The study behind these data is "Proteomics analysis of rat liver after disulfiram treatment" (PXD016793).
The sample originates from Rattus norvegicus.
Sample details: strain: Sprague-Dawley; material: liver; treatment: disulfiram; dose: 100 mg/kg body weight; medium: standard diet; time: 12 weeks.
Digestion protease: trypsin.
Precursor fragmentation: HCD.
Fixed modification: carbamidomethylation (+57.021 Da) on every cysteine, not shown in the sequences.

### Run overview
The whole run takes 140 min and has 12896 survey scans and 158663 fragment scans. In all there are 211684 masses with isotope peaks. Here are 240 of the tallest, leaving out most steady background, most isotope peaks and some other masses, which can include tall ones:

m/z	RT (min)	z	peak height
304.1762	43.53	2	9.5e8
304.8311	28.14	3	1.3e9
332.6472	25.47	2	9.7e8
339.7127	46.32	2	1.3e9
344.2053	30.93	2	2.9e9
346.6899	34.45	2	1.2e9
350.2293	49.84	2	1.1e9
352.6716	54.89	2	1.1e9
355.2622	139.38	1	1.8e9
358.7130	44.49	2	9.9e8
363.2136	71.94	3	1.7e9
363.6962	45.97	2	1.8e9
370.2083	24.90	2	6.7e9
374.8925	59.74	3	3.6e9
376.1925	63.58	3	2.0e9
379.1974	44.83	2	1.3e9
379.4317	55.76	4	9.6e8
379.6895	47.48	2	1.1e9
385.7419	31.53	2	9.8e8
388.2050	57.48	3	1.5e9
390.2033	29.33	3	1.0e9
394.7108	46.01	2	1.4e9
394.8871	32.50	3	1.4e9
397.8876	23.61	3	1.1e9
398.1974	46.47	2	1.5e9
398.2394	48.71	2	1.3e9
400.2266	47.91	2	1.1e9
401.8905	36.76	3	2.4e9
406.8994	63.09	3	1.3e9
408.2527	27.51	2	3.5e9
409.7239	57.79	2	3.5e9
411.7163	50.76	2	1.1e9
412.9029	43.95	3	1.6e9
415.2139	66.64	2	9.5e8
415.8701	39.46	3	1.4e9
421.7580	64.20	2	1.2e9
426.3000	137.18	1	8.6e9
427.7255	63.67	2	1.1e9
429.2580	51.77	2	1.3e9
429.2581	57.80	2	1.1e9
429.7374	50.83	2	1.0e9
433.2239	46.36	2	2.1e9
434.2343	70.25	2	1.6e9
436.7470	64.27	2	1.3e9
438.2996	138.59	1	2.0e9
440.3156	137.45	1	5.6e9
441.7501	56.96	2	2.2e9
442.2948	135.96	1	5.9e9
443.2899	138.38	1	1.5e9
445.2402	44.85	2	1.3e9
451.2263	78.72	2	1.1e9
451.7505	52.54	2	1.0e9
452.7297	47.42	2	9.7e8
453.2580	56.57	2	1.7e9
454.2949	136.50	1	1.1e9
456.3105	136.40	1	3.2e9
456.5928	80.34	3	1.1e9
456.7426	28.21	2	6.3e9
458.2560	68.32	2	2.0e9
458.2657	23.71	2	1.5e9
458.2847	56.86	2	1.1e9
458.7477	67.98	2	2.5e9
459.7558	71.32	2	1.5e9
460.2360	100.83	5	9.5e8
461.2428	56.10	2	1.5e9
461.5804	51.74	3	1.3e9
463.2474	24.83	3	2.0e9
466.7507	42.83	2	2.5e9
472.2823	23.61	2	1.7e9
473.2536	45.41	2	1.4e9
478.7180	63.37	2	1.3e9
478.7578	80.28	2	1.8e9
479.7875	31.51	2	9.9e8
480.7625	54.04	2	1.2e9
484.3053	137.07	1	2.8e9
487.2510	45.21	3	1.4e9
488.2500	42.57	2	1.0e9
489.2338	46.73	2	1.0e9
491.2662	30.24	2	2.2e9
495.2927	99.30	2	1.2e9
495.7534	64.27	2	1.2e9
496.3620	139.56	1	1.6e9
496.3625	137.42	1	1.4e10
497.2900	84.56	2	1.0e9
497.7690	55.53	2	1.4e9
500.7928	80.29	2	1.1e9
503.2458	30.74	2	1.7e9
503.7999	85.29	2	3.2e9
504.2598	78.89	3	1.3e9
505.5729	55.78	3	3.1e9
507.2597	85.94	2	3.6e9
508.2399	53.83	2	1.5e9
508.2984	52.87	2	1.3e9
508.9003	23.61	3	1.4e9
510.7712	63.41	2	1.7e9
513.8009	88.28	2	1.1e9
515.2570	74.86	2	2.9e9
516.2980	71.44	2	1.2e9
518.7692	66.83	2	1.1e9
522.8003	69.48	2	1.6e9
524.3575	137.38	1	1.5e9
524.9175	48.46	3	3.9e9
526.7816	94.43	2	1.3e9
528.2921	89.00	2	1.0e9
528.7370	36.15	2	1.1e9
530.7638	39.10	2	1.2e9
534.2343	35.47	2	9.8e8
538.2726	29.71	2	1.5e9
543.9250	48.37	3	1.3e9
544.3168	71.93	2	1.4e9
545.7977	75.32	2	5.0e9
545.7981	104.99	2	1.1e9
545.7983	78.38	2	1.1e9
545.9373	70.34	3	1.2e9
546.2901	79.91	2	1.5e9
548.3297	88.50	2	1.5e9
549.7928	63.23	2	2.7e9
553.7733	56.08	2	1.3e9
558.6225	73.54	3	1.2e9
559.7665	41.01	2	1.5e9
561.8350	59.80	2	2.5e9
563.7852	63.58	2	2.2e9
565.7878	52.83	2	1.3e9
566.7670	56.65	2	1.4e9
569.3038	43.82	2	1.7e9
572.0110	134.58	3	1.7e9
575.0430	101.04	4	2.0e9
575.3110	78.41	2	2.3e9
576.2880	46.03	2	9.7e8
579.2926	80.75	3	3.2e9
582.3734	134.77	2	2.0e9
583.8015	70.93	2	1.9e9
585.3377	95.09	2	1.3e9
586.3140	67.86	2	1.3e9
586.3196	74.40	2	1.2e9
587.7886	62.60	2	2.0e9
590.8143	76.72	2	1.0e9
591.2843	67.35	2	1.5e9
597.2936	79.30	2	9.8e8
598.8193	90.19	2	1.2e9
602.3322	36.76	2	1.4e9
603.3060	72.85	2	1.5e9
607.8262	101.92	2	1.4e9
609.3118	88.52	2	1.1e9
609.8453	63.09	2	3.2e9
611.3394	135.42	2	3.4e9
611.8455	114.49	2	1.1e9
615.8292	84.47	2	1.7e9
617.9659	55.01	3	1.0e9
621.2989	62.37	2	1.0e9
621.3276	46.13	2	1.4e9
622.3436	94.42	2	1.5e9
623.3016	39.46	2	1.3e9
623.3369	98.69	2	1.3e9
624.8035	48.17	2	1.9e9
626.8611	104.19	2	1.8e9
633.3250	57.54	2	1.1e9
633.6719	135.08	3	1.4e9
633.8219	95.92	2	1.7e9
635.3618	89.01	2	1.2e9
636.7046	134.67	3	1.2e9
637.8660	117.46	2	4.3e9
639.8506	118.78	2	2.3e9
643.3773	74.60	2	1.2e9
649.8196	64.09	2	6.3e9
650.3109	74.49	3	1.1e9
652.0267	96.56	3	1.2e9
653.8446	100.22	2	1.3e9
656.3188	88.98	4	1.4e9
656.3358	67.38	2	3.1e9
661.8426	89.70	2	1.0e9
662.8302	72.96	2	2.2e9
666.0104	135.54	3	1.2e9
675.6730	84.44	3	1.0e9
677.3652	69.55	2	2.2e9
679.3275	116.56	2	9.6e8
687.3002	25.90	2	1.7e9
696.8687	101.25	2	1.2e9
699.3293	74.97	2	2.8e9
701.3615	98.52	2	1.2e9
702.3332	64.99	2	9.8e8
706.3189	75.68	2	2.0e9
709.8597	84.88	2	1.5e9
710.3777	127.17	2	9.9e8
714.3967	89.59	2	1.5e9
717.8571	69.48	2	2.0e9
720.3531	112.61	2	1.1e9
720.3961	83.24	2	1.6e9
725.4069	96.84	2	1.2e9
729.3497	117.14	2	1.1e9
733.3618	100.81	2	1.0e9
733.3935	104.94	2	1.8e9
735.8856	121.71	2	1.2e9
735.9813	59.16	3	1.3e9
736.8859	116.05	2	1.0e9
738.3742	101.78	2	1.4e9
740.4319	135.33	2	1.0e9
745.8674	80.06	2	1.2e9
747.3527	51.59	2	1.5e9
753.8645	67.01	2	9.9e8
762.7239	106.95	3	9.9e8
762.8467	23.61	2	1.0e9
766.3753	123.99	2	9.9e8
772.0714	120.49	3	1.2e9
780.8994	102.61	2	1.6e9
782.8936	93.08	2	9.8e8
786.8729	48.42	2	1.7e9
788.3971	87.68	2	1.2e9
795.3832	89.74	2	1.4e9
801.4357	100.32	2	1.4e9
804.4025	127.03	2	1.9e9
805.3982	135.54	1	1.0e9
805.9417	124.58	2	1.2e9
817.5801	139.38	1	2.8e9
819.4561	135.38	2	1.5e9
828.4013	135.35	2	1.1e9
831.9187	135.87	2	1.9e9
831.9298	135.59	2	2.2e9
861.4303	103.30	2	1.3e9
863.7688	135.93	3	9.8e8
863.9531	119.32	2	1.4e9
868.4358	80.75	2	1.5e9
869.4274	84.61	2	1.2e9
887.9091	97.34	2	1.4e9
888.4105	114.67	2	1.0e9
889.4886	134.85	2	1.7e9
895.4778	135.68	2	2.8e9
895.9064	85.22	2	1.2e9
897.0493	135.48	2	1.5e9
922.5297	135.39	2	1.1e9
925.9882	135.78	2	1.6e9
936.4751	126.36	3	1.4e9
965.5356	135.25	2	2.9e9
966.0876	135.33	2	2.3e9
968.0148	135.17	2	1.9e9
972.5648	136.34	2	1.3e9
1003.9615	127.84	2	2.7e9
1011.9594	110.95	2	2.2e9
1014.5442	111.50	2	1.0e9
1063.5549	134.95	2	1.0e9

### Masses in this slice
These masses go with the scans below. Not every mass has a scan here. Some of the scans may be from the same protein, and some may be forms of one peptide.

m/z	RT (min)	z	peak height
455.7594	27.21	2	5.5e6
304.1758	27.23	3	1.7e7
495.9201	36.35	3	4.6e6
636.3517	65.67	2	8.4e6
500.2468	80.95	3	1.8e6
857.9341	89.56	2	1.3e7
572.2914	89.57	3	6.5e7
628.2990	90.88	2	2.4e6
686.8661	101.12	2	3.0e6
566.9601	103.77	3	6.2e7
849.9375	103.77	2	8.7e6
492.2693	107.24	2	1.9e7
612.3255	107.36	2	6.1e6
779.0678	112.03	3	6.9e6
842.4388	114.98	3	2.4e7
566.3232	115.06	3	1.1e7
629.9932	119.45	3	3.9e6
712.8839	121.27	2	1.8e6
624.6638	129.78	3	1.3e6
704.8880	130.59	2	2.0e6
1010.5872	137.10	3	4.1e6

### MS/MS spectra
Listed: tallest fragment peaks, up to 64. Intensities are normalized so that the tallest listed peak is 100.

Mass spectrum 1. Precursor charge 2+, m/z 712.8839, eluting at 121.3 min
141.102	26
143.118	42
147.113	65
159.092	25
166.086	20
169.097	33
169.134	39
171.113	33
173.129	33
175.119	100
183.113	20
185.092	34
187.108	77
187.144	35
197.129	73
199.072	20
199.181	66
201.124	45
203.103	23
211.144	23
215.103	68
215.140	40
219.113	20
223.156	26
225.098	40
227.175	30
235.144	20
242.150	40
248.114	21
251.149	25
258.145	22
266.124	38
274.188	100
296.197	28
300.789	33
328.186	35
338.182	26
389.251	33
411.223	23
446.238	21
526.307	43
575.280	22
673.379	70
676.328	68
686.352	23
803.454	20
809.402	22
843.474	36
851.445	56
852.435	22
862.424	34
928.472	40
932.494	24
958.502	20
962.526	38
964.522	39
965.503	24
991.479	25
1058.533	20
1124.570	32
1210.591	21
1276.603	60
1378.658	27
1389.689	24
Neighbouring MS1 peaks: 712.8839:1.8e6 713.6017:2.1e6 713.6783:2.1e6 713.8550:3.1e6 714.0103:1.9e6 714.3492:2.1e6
Match: LTVM(+15.99)LGGYWLQK
Match confidence: 0.90
Also possible: none found
Protein: Amine oxidase (Ppox, D3ZVN7)
Ions assigned:
147.11: y1
964.52: y8
215.14: b2
851.45: b8
258.15: y2-NH3
197.13: b2-H2O
296.20: b3-H2O
187.14: a2
159.09: immonium W
Likely co-fragmented peptide: GAHNGQGLGNAFLSHISACDGIFHLTR, charge 4, m/z 713.35; its peaks: y1 175.12, b3 266.12, y3 389.25, y4 526.31, y5 673.38, y11 1276.60, y12 1389.69

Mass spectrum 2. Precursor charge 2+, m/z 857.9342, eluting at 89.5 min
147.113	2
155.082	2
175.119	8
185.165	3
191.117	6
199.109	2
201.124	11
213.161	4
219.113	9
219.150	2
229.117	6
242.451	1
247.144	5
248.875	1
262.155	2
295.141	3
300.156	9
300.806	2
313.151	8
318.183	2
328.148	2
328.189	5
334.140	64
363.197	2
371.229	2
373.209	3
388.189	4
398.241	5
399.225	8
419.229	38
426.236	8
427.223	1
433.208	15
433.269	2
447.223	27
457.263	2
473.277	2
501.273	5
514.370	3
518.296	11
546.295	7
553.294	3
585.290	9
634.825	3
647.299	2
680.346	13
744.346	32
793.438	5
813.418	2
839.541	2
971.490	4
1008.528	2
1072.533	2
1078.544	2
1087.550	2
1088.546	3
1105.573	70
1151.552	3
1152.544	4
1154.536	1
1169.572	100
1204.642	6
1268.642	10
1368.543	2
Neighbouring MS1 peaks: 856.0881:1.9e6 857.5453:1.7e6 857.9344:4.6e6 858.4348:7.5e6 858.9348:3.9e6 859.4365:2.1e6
Match: FADIVPTNIPHM(+15.99)TSR
Match confidence: 0.99
Also possible: none found
Protein: Cytochrome P450 2D26 (Cyp2d26, P10634)
Ions assigned:
175.12: y1
262.16: y2
363.20: y3
647.30: y5
744.35: y6
1072.53: y9
1169.57: y10
585.29: y10^2
1268.64: y11
634.83: y11^2
219.11: b2
334.14: b3
447.22: b4
546.30: b5
680.35: y6-CH4SO
1008.53: y9-CH4SO
1105.57: y10-CH4SO
1151.55: y10-H2O
1152.54: y10-NH3
553.29: y10-CH4SO^2
1204.64: y11-CH4SO
191.12: a2
419.23: a4
518.30: a5
185.17: int(IV-CO)
199.11: int(PT)
201.12: int(DI-CO)
213.16: int(IV)
229.12: int(DI)
295.14: int(PTN-H2O)
300.16: int(ADI)
313.15: int(PTN)
328.19: int(DIV)
399.23: int(ADIV)
426.24: int(PTNI)

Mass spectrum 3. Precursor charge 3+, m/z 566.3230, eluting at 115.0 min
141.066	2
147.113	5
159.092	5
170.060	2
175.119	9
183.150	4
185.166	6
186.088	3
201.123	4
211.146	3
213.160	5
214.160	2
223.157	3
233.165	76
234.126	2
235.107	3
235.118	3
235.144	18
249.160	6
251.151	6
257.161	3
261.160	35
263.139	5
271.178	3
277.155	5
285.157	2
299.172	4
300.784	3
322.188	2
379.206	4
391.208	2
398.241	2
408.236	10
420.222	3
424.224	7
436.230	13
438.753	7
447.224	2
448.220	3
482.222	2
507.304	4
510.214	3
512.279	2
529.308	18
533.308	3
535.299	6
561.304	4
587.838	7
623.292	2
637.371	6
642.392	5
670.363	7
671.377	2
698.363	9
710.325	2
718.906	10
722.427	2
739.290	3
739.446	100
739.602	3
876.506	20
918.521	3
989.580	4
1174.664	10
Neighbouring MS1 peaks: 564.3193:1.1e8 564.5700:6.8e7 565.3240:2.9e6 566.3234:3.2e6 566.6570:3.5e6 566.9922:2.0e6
Match: FLYVGGALHPLPSGLR
Match confidence: 0.99
Also possible: none found
Protein: Amine oxidase (Ppox, D3ZVN7)
Ions assigned:
175.12: y1
529.31: y5
642.39: y6
739.45: y7
876.51: y8
438.75: y8^2
989.58: y9
1174.66: y12
587.84: y12^2
637.37: y13^2
718.91: y14^2
261.16: b2
424.22: b3
271.18: y2-NH3
512.28: y5-NH3
722.43: y7-NH3
233.17: a2
183.15: int(PL-CO)
186.09: int(GGA)
211.15: int(PL)
223.16: int(LH-CO)
235.12: int(HP)
235.14: int(YV-CO)
249.16: int(LY-CO)
251.15: int(LH)
263.14: int(YV)
277.16: int(LY)
285.16: int(VGGA)
299.17: int(GGAL)
322.19: int(ALH)
379.21: int(GALH)

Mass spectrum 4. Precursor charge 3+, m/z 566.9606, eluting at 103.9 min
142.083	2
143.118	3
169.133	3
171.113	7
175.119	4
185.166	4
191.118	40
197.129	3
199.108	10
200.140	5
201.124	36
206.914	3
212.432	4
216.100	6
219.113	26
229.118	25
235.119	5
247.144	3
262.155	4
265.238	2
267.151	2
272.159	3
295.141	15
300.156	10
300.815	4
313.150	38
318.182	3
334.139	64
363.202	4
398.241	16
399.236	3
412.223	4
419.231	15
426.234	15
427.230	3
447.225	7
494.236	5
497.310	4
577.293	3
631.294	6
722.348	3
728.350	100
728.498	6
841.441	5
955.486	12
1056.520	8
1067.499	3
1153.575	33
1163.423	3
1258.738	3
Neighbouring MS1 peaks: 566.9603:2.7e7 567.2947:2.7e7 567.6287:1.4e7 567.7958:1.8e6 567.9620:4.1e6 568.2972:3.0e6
Compared with scan 2, the neutral mass is about 15.99 Da lighter. Shared peaks include that scan's b2, b3, b4, y1, y2 and y3. Moved by the same mass, divided by the ion's charge: scan 2's y5 to 631.29, y6 to 728.35, y9 to 1056.52, y10 to 1153.58, y10^2 to 577.29.
Match: FADIVPTNIPHMTSR
Match confidence: 0.99
Also possible: none found
Protein: Cytochrome P450 2D26 (Cyp2d26, P10634)
Ions assigned:
175.12: y1
262.16: y2
363.20: y3
494.24: y4
631.29: y5
728.35: y6
841.44: y7
955.49: y8
1056.52: y9
1153.58: y10
577.29: y10^2
219.11: b2
334.14: b3
447.23: b4
412.22: y7-H2O^2
191.12: a2
419.23: a4
169.13: int(VP-CO)
171.11: int(PT-CO)
197.13: int(VP)
199.11: int(PT)
201.12: int(DI-CO)
216.10: int(TN)
229.12: int(DI)
235.12: int(PH)
295.14: int(PTN-H2O)
300.16: int(ADI)
313.15: int(PTN)
426.23: int(PTNI)

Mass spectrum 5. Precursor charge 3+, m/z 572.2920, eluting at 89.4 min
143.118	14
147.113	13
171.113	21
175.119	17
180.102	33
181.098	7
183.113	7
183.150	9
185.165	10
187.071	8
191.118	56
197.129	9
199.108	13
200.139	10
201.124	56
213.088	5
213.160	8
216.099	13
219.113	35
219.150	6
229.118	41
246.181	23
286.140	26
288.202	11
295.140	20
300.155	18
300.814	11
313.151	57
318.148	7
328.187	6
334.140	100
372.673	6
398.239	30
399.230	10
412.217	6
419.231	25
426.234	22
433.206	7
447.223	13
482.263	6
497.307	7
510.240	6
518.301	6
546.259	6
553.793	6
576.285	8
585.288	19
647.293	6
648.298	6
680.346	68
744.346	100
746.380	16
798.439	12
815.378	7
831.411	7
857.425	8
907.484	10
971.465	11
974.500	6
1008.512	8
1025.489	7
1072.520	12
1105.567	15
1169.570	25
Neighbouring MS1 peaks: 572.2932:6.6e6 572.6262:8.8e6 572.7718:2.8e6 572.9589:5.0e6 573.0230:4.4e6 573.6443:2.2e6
The same neutral mass as scan 2, in a different charge state and at about the same time. Shared peaks include that scan's b3, b4, y1, y5, y6, y9, y10 and y10^2.
Match: FADIVPTNIPHM(+15.99)TSR
Match confidence: 0.99
Also possible: none found
Protein: Cytochrome P450 2D26 (Cyp2d26, P10634)
Ions assigned:
175.12: y1
510.24: y4
647.29: y5
744.35: y6
372.67: y6^2
857.43: y7
971.47: y8
1072.52: y9
1169.57: y10
585.29: y10^2
219.11: b2
334.14: b3
447.22: b4
680.35: y6-CH4SO
576.29: y10-H2O^2
191.12: a2
419.23: a4
295.14: int(PTN-H2O)
300.16: int(ADI)
313.15: int(PTN)
328.19: int(DIV)
412.22: int(VPTN)
426.23: int(PTNI)

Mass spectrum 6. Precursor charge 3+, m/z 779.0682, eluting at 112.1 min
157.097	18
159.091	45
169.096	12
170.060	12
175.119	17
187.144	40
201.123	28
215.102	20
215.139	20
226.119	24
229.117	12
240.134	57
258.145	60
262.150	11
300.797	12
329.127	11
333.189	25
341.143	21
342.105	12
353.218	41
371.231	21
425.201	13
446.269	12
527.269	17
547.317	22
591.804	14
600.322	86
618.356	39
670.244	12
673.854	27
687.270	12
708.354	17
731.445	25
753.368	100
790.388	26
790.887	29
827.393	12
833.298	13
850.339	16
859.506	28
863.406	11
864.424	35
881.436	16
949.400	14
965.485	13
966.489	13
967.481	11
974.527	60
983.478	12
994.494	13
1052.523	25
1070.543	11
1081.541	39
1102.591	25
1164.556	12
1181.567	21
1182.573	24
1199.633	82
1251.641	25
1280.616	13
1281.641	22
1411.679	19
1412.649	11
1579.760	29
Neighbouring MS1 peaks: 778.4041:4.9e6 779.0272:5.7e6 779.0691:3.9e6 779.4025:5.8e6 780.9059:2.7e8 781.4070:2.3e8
Match: GVTILSGQPACGLSLQPEGHWK
Match confidence: 0.99
Also possible: none found
Protein: Amine oxidase (Ppox, D3ZVN7)
Ions assigned:
333.19: y2
527.27: y4
753.37: y6
881.44: y7
994.49: y8
1081.54: y9
1251.64: y11
1411.68: y12
1579.76: y14
790.39: y14^2
157.10: b2
258.15: b3
371.23: b4
863.41: y7-H2O
240.13: b3-H2O
353.22: b4-H2O
329.13: int(PAC)
159.09: immonium W
790.89: y14^2+i

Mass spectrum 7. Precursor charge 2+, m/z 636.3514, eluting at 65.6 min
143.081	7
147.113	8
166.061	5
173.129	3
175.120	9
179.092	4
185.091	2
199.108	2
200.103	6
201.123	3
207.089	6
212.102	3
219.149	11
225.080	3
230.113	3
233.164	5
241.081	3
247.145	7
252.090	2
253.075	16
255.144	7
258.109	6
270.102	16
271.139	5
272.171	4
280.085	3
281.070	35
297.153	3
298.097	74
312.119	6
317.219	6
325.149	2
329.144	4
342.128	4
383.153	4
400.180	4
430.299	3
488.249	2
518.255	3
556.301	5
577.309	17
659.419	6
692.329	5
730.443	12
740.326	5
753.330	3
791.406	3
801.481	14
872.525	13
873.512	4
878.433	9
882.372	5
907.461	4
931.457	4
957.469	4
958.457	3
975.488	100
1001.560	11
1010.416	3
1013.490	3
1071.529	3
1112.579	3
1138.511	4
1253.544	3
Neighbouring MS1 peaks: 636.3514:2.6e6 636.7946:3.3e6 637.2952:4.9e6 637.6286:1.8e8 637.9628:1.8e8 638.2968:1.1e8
Match: AAQEAAATQLGLK
Match confidence: 0.99
Also possible: none found
Protein: Amine oxidase (Ppox, D3ZVN7)
Ions assigned:
147.11: y1
317.22: y3
430.30: y4
730.44: y7
801.48: y8
872.53: y9
1001.56: y10
143.08: b2
271.14: b3
400.18: b4
1112.58: y11-NH3
556.30: y11-H2O^2
383.15: b4-NH3

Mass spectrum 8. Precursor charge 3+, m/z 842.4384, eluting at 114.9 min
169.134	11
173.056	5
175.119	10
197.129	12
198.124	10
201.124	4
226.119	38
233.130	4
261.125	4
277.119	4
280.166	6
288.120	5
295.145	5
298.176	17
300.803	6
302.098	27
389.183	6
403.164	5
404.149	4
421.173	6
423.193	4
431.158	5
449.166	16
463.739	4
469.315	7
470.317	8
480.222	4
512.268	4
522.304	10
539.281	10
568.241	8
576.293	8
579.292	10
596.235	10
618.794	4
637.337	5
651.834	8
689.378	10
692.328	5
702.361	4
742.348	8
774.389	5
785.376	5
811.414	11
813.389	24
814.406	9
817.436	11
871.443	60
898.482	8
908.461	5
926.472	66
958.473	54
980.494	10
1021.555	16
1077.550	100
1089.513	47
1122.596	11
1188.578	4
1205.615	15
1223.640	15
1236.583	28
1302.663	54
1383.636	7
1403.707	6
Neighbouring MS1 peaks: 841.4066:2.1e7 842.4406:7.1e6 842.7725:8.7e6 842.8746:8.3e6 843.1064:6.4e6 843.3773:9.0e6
Match: PSTHGVYALPVTPQPYQLCAVAR
Match confidence: 0.99
Also possible: none found
Protein: Cytochrome P450 2D26 (Cyp2d26, P10634)
Ions assigned:
175.12: y1
576.29: y5
689.38: y6
817.44: y7
980.49: y8
1077.55: y9
539.28: y9^2
1205.62: y10
1302.66: y11
651.83: y11^2
1403.71: y12
702.36: y12^2
423.19: b4
480.22: b5
579.29: b6
742.35: b7
813.39: b8
926.47: b9
463.74: b9^2
512.27: b10^2
1122.60: b11
1223.64: b12
1188.58: y10-NH3
908.46: b9-H2O
898.48: a9
169.13: int(PV-CO)
197.13: int(PV)
198.12: int(PQ-CO)
201.12: int(VT)
226.12: int(PQ)
233.13: int(PY-CO)
261.13: int(PY)
280.17: int(PVT-H2O)
298.18: int(PVT)
389.18: int(QPY)

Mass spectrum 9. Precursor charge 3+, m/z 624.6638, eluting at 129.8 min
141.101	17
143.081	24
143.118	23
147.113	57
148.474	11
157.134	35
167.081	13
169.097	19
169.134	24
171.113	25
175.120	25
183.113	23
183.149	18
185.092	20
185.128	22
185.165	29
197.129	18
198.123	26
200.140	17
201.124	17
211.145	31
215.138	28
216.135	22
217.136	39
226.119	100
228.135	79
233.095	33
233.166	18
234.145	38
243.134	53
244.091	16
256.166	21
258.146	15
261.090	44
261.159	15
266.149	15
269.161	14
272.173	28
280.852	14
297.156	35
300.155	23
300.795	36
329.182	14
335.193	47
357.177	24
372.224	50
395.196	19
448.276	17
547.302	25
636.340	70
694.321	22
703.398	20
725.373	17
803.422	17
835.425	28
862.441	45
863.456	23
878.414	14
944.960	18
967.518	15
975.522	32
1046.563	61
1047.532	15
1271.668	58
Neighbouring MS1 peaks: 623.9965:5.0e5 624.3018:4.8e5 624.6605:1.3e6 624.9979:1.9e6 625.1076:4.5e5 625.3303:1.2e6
Match: GGLEMLPQALHNYLTSK
Match confidence: 0.99
Also possible: none found
Protein: Amine oxidase (Ppox, D3ZVN7)
Ions assigned:
147.11: y1
234.15: y2
335.19: y3
448.28: y4
862.44: y7
975.52: y8
1046.56: y9
1271.67: y11
636.34: y11^2
228.14: b3
357.18: b4
216.14: y2-H2O
200.14: a3
329.18: a4
297.16: int(PQA)
300.16: int(GLE)
547.30: int(PQALH)

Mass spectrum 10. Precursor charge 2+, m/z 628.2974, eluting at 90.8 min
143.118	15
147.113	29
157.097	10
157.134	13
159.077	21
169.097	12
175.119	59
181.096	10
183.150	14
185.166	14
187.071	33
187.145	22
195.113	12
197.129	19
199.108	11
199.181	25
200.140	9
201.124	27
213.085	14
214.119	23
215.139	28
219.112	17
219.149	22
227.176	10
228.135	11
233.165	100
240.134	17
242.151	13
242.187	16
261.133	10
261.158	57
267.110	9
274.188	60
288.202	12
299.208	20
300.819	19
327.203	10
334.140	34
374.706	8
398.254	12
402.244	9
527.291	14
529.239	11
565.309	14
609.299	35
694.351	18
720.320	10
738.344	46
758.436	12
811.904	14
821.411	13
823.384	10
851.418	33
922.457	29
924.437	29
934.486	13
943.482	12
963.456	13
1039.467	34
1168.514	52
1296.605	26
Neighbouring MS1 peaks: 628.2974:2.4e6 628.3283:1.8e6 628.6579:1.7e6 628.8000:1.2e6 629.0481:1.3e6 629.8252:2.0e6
Match: GEFAIEGYDVR
Match confidence: 0.90
Also possible: none found
Protein: Src kinase-associated phosphoprotein 2 (Skap2, Q920G0)
Ions assigned:
175.12: y1
274.19: y2
609.30: y5
738.34: y6
851.42: y7
922.46: y8
187.07: b2
334.14: b3
159.08: a2
Likely co-fragmented peptide: IFVGGIKEDTEEYNLR, charge 3, m/z 628.32; its peaks: b2 261.16, y2 288.20, y3 402.24, y4 565.31, y5 694.35, y7 924.44, y8 1039.47, y9 1168.51, y10 1296.61

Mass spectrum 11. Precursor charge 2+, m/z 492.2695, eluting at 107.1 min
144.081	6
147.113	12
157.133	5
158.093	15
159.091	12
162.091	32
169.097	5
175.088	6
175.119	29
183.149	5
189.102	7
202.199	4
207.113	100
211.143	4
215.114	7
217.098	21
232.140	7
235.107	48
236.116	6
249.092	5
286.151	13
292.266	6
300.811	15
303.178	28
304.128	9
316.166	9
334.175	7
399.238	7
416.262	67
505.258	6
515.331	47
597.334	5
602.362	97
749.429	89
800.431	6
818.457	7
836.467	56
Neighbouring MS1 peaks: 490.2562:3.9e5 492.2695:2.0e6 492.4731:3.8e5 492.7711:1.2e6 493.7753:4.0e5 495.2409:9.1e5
Match: FSFSVLAGR
Match confidence: 0.99
Also possible: none found
Protein: Cytochrome P450 2D26 (Cyp2d26, P10634)
Ions assigned:
175.12: y1
232.14: y2
303.18: y3
416.26: y4
515.33: y5
602.36: y6
749.43: y7
836.47: y8
235.11: b2
158.09: y1-NH3
215.11: y2-NH3
286.15: y3-NH3
399.24: y4-NH3
818.46: y8-H2O
217.10: b2-H2O
207.11: a2
316.17: int(FSV-H2O)
334.18: int(FSV)

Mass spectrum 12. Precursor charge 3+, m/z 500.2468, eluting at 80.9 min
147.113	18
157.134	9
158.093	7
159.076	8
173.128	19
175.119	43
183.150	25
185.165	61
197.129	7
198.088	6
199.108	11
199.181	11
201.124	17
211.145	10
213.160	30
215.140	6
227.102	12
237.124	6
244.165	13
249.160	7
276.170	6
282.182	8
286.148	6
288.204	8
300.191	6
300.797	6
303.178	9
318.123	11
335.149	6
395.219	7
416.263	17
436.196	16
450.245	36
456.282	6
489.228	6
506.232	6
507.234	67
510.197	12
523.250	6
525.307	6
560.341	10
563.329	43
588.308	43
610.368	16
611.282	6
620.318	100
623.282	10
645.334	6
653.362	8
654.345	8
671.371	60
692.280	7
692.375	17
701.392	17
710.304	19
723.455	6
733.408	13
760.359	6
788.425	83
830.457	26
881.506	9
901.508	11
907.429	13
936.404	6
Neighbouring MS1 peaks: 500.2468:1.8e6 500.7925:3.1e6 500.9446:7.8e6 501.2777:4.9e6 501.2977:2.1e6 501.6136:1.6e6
Match: AN(+0.98)GHELSPELFQR
Match confidence: 0.95
Also possible: none found
Protein: Amine oxidase (Ppox, D3ZVN7)
Ions assigned:
175.12: y1
303.18: y2
450.25: y3
563.33: y4
692.38: y5
395.22: y6^2
510.20: b5
623.28: b6
710.30: b7
936.40: b9
158.09: y1-NH3
286.15: y2-NH3
159.08: a2

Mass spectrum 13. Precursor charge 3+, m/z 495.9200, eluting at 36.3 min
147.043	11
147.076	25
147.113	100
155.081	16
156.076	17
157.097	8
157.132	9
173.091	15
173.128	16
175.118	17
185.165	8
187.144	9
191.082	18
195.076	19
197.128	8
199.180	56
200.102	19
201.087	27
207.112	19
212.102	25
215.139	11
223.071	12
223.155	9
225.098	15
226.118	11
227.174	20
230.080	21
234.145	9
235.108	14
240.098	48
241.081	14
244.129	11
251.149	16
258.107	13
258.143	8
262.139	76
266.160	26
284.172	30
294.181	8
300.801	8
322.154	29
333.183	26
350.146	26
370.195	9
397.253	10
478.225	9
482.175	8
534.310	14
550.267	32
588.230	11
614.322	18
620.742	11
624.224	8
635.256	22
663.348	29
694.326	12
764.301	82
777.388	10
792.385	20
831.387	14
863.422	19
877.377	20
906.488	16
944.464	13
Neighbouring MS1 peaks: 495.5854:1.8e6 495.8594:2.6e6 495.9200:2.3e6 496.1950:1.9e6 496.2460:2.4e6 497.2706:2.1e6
Match: EQPSHCLVHLHK with an M+1 precursor
Match confidence: 0.99
Also possible: none found
Protein: Amine oxidase (Ppox, D3ZVN7)
Ions assigned:
147.11: y1
284.17: y2
397.25: y3
534.31: y4
906.49: y7
614.32: y10^2
258.11: b2
266.16: y2-H2O
240.10: b2-H2O
241.08: b2-NH3
694.33: int(PSHCLV)

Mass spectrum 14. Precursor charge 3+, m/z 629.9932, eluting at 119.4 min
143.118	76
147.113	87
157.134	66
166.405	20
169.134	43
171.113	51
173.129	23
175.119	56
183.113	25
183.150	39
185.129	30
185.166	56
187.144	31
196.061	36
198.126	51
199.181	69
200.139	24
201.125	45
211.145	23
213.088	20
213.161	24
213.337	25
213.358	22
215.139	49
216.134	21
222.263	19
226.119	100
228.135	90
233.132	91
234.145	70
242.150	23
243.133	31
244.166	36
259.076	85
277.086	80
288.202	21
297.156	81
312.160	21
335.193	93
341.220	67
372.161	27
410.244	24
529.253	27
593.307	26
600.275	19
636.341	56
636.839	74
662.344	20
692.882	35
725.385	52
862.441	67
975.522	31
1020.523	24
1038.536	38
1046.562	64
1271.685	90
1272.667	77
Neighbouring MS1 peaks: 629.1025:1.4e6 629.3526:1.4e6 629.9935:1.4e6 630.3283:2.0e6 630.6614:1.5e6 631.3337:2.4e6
Relative to scan 9, this peptide measures about 15.99 Da heavier. The peaks in common include that scan's y1, y2, y3, y7, y8, y9, y11 and y11^2.
Match: GGLEM(+15.99)LPQALHNYLTSK
Match confidence: 0.99
Also possible: none found
Protein: Amine oxidase (Ppox, D3ZVN7)
Ions assigned:
147.11: y1
234.15: y2
335.19: y3
725.39: y6
862.44: y7
975.52: y8
1046.56: y9
1271.69: y11
636.34: y11^2
692.88: y12^2
228.14: b3
216.13: y2-H2O
200.14: a3
297.16: int(PQA)
636.84: y11^2+i

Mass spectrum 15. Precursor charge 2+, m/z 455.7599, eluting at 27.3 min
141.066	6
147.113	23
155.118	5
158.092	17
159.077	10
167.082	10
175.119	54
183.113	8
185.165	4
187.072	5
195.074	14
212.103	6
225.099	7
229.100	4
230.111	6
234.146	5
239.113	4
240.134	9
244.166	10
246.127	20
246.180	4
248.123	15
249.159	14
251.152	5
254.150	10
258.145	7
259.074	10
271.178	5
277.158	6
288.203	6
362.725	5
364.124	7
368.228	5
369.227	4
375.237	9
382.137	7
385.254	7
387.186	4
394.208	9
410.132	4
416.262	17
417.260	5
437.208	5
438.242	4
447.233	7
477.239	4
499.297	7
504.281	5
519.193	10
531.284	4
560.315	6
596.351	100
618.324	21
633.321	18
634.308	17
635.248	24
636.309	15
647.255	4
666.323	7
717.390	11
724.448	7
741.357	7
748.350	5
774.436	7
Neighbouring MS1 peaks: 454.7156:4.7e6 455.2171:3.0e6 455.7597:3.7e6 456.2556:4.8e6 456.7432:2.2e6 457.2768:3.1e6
Match: GEKPNPLR
Match confidence: 0.99
Also possible: none found
Protein: Platelet-activating factor acetylhydrolase IB subunit alpha2 (Pafah1b2, O35264)
Ions assigned:
175.12: y1
288.20: y2
385.25: y3
499.30: y4
596.35: y5
724.45: y6
362.73: y6^2
187.07: b2
158.09: y1-NH3
271.18: y2-NH3
368.23: y3-NH3
394.21: b4-H2O
159.08: a2

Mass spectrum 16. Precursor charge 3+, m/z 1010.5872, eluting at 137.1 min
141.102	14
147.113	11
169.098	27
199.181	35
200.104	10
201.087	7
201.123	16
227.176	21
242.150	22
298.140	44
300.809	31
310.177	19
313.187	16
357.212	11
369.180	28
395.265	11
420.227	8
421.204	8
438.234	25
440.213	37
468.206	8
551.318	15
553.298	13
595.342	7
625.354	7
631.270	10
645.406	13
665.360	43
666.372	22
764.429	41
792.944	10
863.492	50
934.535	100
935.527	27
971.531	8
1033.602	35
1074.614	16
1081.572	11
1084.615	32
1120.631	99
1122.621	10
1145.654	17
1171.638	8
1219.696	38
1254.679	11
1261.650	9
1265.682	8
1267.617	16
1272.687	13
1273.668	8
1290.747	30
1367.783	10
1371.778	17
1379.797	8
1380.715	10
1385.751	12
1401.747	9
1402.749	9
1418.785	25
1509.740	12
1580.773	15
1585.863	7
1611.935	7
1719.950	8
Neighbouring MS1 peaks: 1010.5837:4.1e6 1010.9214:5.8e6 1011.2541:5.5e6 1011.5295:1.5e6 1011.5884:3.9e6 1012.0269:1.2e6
Match: LLPAEAAPLAHILSTIQAVSVAVVNLQYK
Match confidence: 0.99
Also possible: none found
Protein: Amine oxidase (Ppox, D3ZVN7)
Ions assigned:
147.11: y1
310.18: y2
438.23: y3
551.32: y4
665.36: y5
764.43: y6
863.49: y7
934.54: y8
1033.60: y9
1120.63: y10
1219.70: y11
1290.75: y12
1418.79: y13
1719.95: y16
227.18: b2
395.27: b4
595.34: b6
666.37: b7
1084.62: b11
1611.94: b16
420.23: y3-H2O
421.20: y3-NH3
1401.75: y13-NH3
1379.80: b14-H2O
199.18: a2
141.10: int(PA-CO)
169.10: int(PA)
200.10: int(QA)
201.09: int(AE)
201.12: int(LS)
242.15: int(IQ)
298.14: int(PAE)
313.19: int(IQA)
357.21: int(AVSV)
440.21: int(PAEAA)
645.41: int(PLAHIL)
1402.75: y13-NH3+i

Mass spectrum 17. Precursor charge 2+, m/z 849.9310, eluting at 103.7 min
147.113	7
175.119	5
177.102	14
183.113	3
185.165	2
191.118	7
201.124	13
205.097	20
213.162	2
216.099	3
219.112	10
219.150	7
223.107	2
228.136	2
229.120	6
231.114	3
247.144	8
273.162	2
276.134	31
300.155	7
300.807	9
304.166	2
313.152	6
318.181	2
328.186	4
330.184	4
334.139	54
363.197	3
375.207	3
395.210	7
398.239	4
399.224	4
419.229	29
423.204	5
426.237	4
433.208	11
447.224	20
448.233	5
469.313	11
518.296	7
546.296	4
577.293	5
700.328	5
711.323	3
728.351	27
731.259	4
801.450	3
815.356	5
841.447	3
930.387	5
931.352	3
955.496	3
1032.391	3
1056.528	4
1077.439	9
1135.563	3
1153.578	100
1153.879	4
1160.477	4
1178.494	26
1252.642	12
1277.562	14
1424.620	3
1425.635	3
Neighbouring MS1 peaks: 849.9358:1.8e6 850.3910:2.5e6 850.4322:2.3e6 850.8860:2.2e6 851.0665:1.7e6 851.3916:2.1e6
Same neutral mass as scan 4, at another charge and at about the same time. Recurring here: scan 4's b3, b4, y1, y3, y6, y9, y10 and y10^2.
Match: FADIVPTNIPHMTSR
Match confidence: 0.90
Also possible: none found
Protein: Cytochrome P450 2D26 (Cyp2d26, P10634)
Ions assigned:
175.12: y1
363.20: y3
728.35: y6
1056.53: y9
1153.58: y10
577.29: y10^2
1252.64: y11
219.11: b2
334.14: b3
447.22: b4
546.30: b5
711.32: y6-NH3
1135.56: y10-H2O
191.12: a2
419.23: a4
518.30: a5
185.17: int(IV-CO)
201.12: int(DI-CO)
213.16: int(IV)
216.10: int(TN)
228.14: int(NI)
229.12: int(DI)
300.16: int(ADI)
313.15: int(PTN)
328.19: int(DIV)
399.22: int(ADIV)
426.24: int(PTNI)
Likely co-fragmented peptide: GFAFVTFDDHDSVDK, charge 2, m/z 850.39; its peaks: y1 147.11, b2 205.10, b3 276.13, b4 423.20, y6 700.33, y7 815.36, y10 1178.49, y11 1277.56

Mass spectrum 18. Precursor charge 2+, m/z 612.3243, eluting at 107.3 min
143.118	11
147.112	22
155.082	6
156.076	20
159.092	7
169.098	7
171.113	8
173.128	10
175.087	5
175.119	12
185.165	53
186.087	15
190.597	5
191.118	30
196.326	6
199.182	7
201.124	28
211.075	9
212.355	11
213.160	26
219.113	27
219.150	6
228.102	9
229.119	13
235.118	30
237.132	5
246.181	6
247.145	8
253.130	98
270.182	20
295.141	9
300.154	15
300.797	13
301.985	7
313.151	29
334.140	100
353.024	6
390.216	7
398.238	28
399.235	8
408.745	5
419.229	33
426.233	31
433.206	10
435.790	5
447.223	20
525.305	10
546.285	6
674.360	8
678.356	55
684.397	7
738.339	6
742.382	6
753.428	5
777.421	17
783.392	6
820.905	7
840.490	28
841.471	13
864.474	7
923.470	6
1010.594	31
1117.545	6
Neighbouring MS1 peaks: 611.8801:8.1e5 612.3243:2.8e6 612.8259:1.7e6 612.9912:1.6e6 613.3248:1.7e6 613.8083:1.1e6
Relative to scan 17, the neutral mass is about 475.21 Da lighter. Shared peaks include that scan's b2, b3 and b4. Shifted by that mass: that scan's y10 to 678.36 (y6 here), y11 to 777.42 (y7 here).
Match: FADIVPTNIPH
Match confidence: 0.99
Also possible: none found
Protein: Cytochrome P450 2D26 (Cyp2d26, P10634)
Ions assigned:
156.08: y1
253.13: y2
678.36: y6
777.42: y7
219.11: b2
334.14: b3
447.22: b4
235.12: y2-H2O
191.12: a2
419.23: a4
295.14: int(PTN-H2O)
300.15: int(ADI)
313.15: int(PTN)
426.23: int(PTNI)

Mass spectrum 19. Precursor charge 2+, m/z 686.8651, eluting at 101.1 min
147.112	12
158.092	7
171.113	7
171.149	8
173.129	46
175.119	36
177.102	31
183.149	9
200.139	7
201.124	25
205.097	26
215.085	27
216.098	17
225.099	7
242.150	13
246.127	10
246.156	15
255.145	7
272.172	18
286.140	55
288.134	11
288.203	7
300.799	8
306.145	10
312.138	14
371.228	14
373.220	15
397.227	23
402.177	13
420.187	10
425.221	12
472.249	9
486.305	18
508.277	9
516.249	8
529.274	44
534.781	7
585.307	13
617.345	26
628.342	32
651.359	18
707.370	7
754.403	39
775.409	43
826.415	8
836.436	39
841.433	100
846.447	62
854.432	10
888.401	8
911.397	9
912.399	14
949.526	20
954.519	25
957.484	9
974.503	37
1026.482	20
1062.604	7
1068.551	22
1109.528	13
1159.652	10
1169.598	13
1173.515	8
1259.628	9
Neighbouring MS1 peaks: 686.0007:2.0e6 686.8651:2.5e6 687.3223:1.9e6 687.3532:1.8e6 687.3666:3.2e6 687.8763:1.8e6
Match: IGDLQAFVGPEAR
Match confidence: 0.99
Also possible: none found
Protein: Amino acid transporter heavy chain SLC3A2 (Slc3a2, Q794F9)
Ions assigned:
175.12: y1
246.16: y2
472.25: y4
529.27: y5
628.34: y6
775.41: y7
846.45: y8
974.50: y9
1259.63: y12
171.11: b2
286.14: b3
158.09: y1-NH3
957.48: y9-NH3

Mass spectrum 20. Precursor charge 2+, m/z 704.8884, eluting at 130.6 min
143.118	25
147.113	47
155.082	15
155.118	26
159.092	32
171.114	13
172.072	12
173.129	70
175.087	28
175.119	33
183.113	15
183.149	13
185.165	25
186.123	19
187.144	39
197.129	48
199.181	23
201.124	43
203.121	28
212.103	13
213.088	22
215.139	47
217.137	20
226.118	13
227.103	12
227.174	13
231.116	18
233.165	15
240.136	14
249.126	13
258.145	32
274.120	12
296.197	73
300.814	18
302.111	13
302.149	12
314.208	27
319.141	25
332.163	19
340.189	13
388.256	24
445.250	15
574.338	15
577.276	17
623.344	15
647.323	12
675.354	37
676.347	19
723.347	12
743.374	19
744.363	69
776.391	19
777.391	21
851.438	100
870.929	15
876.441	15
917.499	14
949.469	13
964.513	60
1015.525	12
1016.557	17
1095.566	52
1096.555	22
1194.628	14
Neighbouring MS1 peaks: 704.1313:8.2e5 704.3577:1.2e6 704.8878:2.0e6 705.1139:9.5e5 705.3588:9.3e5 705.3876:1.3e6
Against scan 1, the neutral mass is about 15.99 Da lighter. Recurring here: that scan's b2, y1 and y8.
Match: LTVMLGGYWLQK
Match confidence: 0.99
Also possible: none found
Protein: Amine oxidase (Ppox, D3ZVN7)
Ions assigned:
147.11: y1
388.26: y3
574.34: y4
851.44: y7
964.51: y8
1095.57: y9
1194.63: y10
215.14: b2
314.21: b3
445.25: b4
258.15: y2-NH3
777.39: y6-NH3
197.13: b2-H2O
296.20: b3-H2O
187.14: a2
332.16: int(TVM)
159.09: immonium W

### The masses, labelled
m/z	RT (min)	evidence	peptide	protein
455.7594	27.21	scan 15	GEKPNPLR	Pafah1b2
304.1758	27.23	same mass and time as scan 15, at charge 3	GEKPNPLR	Pafah1b2
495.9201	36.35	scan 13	EQPSHCLVHLHK with an M+1 precursor	Ppox
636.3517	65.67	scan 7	AAQEAAATQLGLK	Ppox
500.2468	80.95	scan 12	AN(+0.98)GHELSPELFQR	Ppox
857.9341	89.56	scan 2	FADIVPTNIPHM(+15.99)TSR	Cyp2d26
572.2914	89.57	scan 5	FADIVPTNIPHM(+15.99)TSR	Cyp2d26
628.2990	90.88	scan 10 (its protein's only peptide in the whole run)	GEFAIEGYDVR	Skap2 (rests on one peptide)
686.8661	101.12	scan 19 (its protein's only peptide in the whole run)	IGDLQAFVGPEAR	Slc3a2 (rests on one peptide)
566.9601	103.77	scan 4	FADIVPTNIPHMTSR	Cyp2d26
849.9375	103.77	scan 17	FADIVPTNIPHMTSR	Cyp2d26
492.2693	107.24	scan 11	FSFSVLAGR	Cyp2d26
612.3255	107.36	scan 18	FADIVPTNIPH	Cyp2d26
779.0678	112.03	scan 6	GVTILSGQPACGLSLQPEGHWK	Ppox
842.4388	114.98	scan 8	PSTHGVYALPVTPQPYQLCAVAR	Cyp2d26
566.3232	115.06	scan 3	FLYVGGALHPLPSGLR	Ppox
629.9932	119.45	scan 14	GGLEM(+15.99)LPQALHNYLTSK	Ppox
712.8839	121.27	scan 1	LTVM(+15.99)LGGYWLQK	Ppox
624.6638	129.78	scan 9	GGLEMLPQALHNYLTSK	Ppox
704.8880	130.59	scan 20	LTVMLGGYWLQK	Ppox
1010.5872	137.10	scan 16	LLPAEAAPLAHILSTIQAVSVAVVNLQYK	Ppox

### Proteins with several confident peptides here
- Scans 1, 3, 6, 7, 9, 12, 13, 14, 16 and 20: 8 peptides of Amine oxidase (Ppox, D3ZVN7). These scans cover residues 109-124, 242-280, 305-333, 376-387 and 390-427 of its 488 residues.
- Scans 2, 4, 5, 8, 11, 17 and 18: 4 peptides of Cytochrome P450 2D26 (Cyp2d26, P10634). These scans cover residues 369-383, 467-475 and 478-500 of its 500 residues.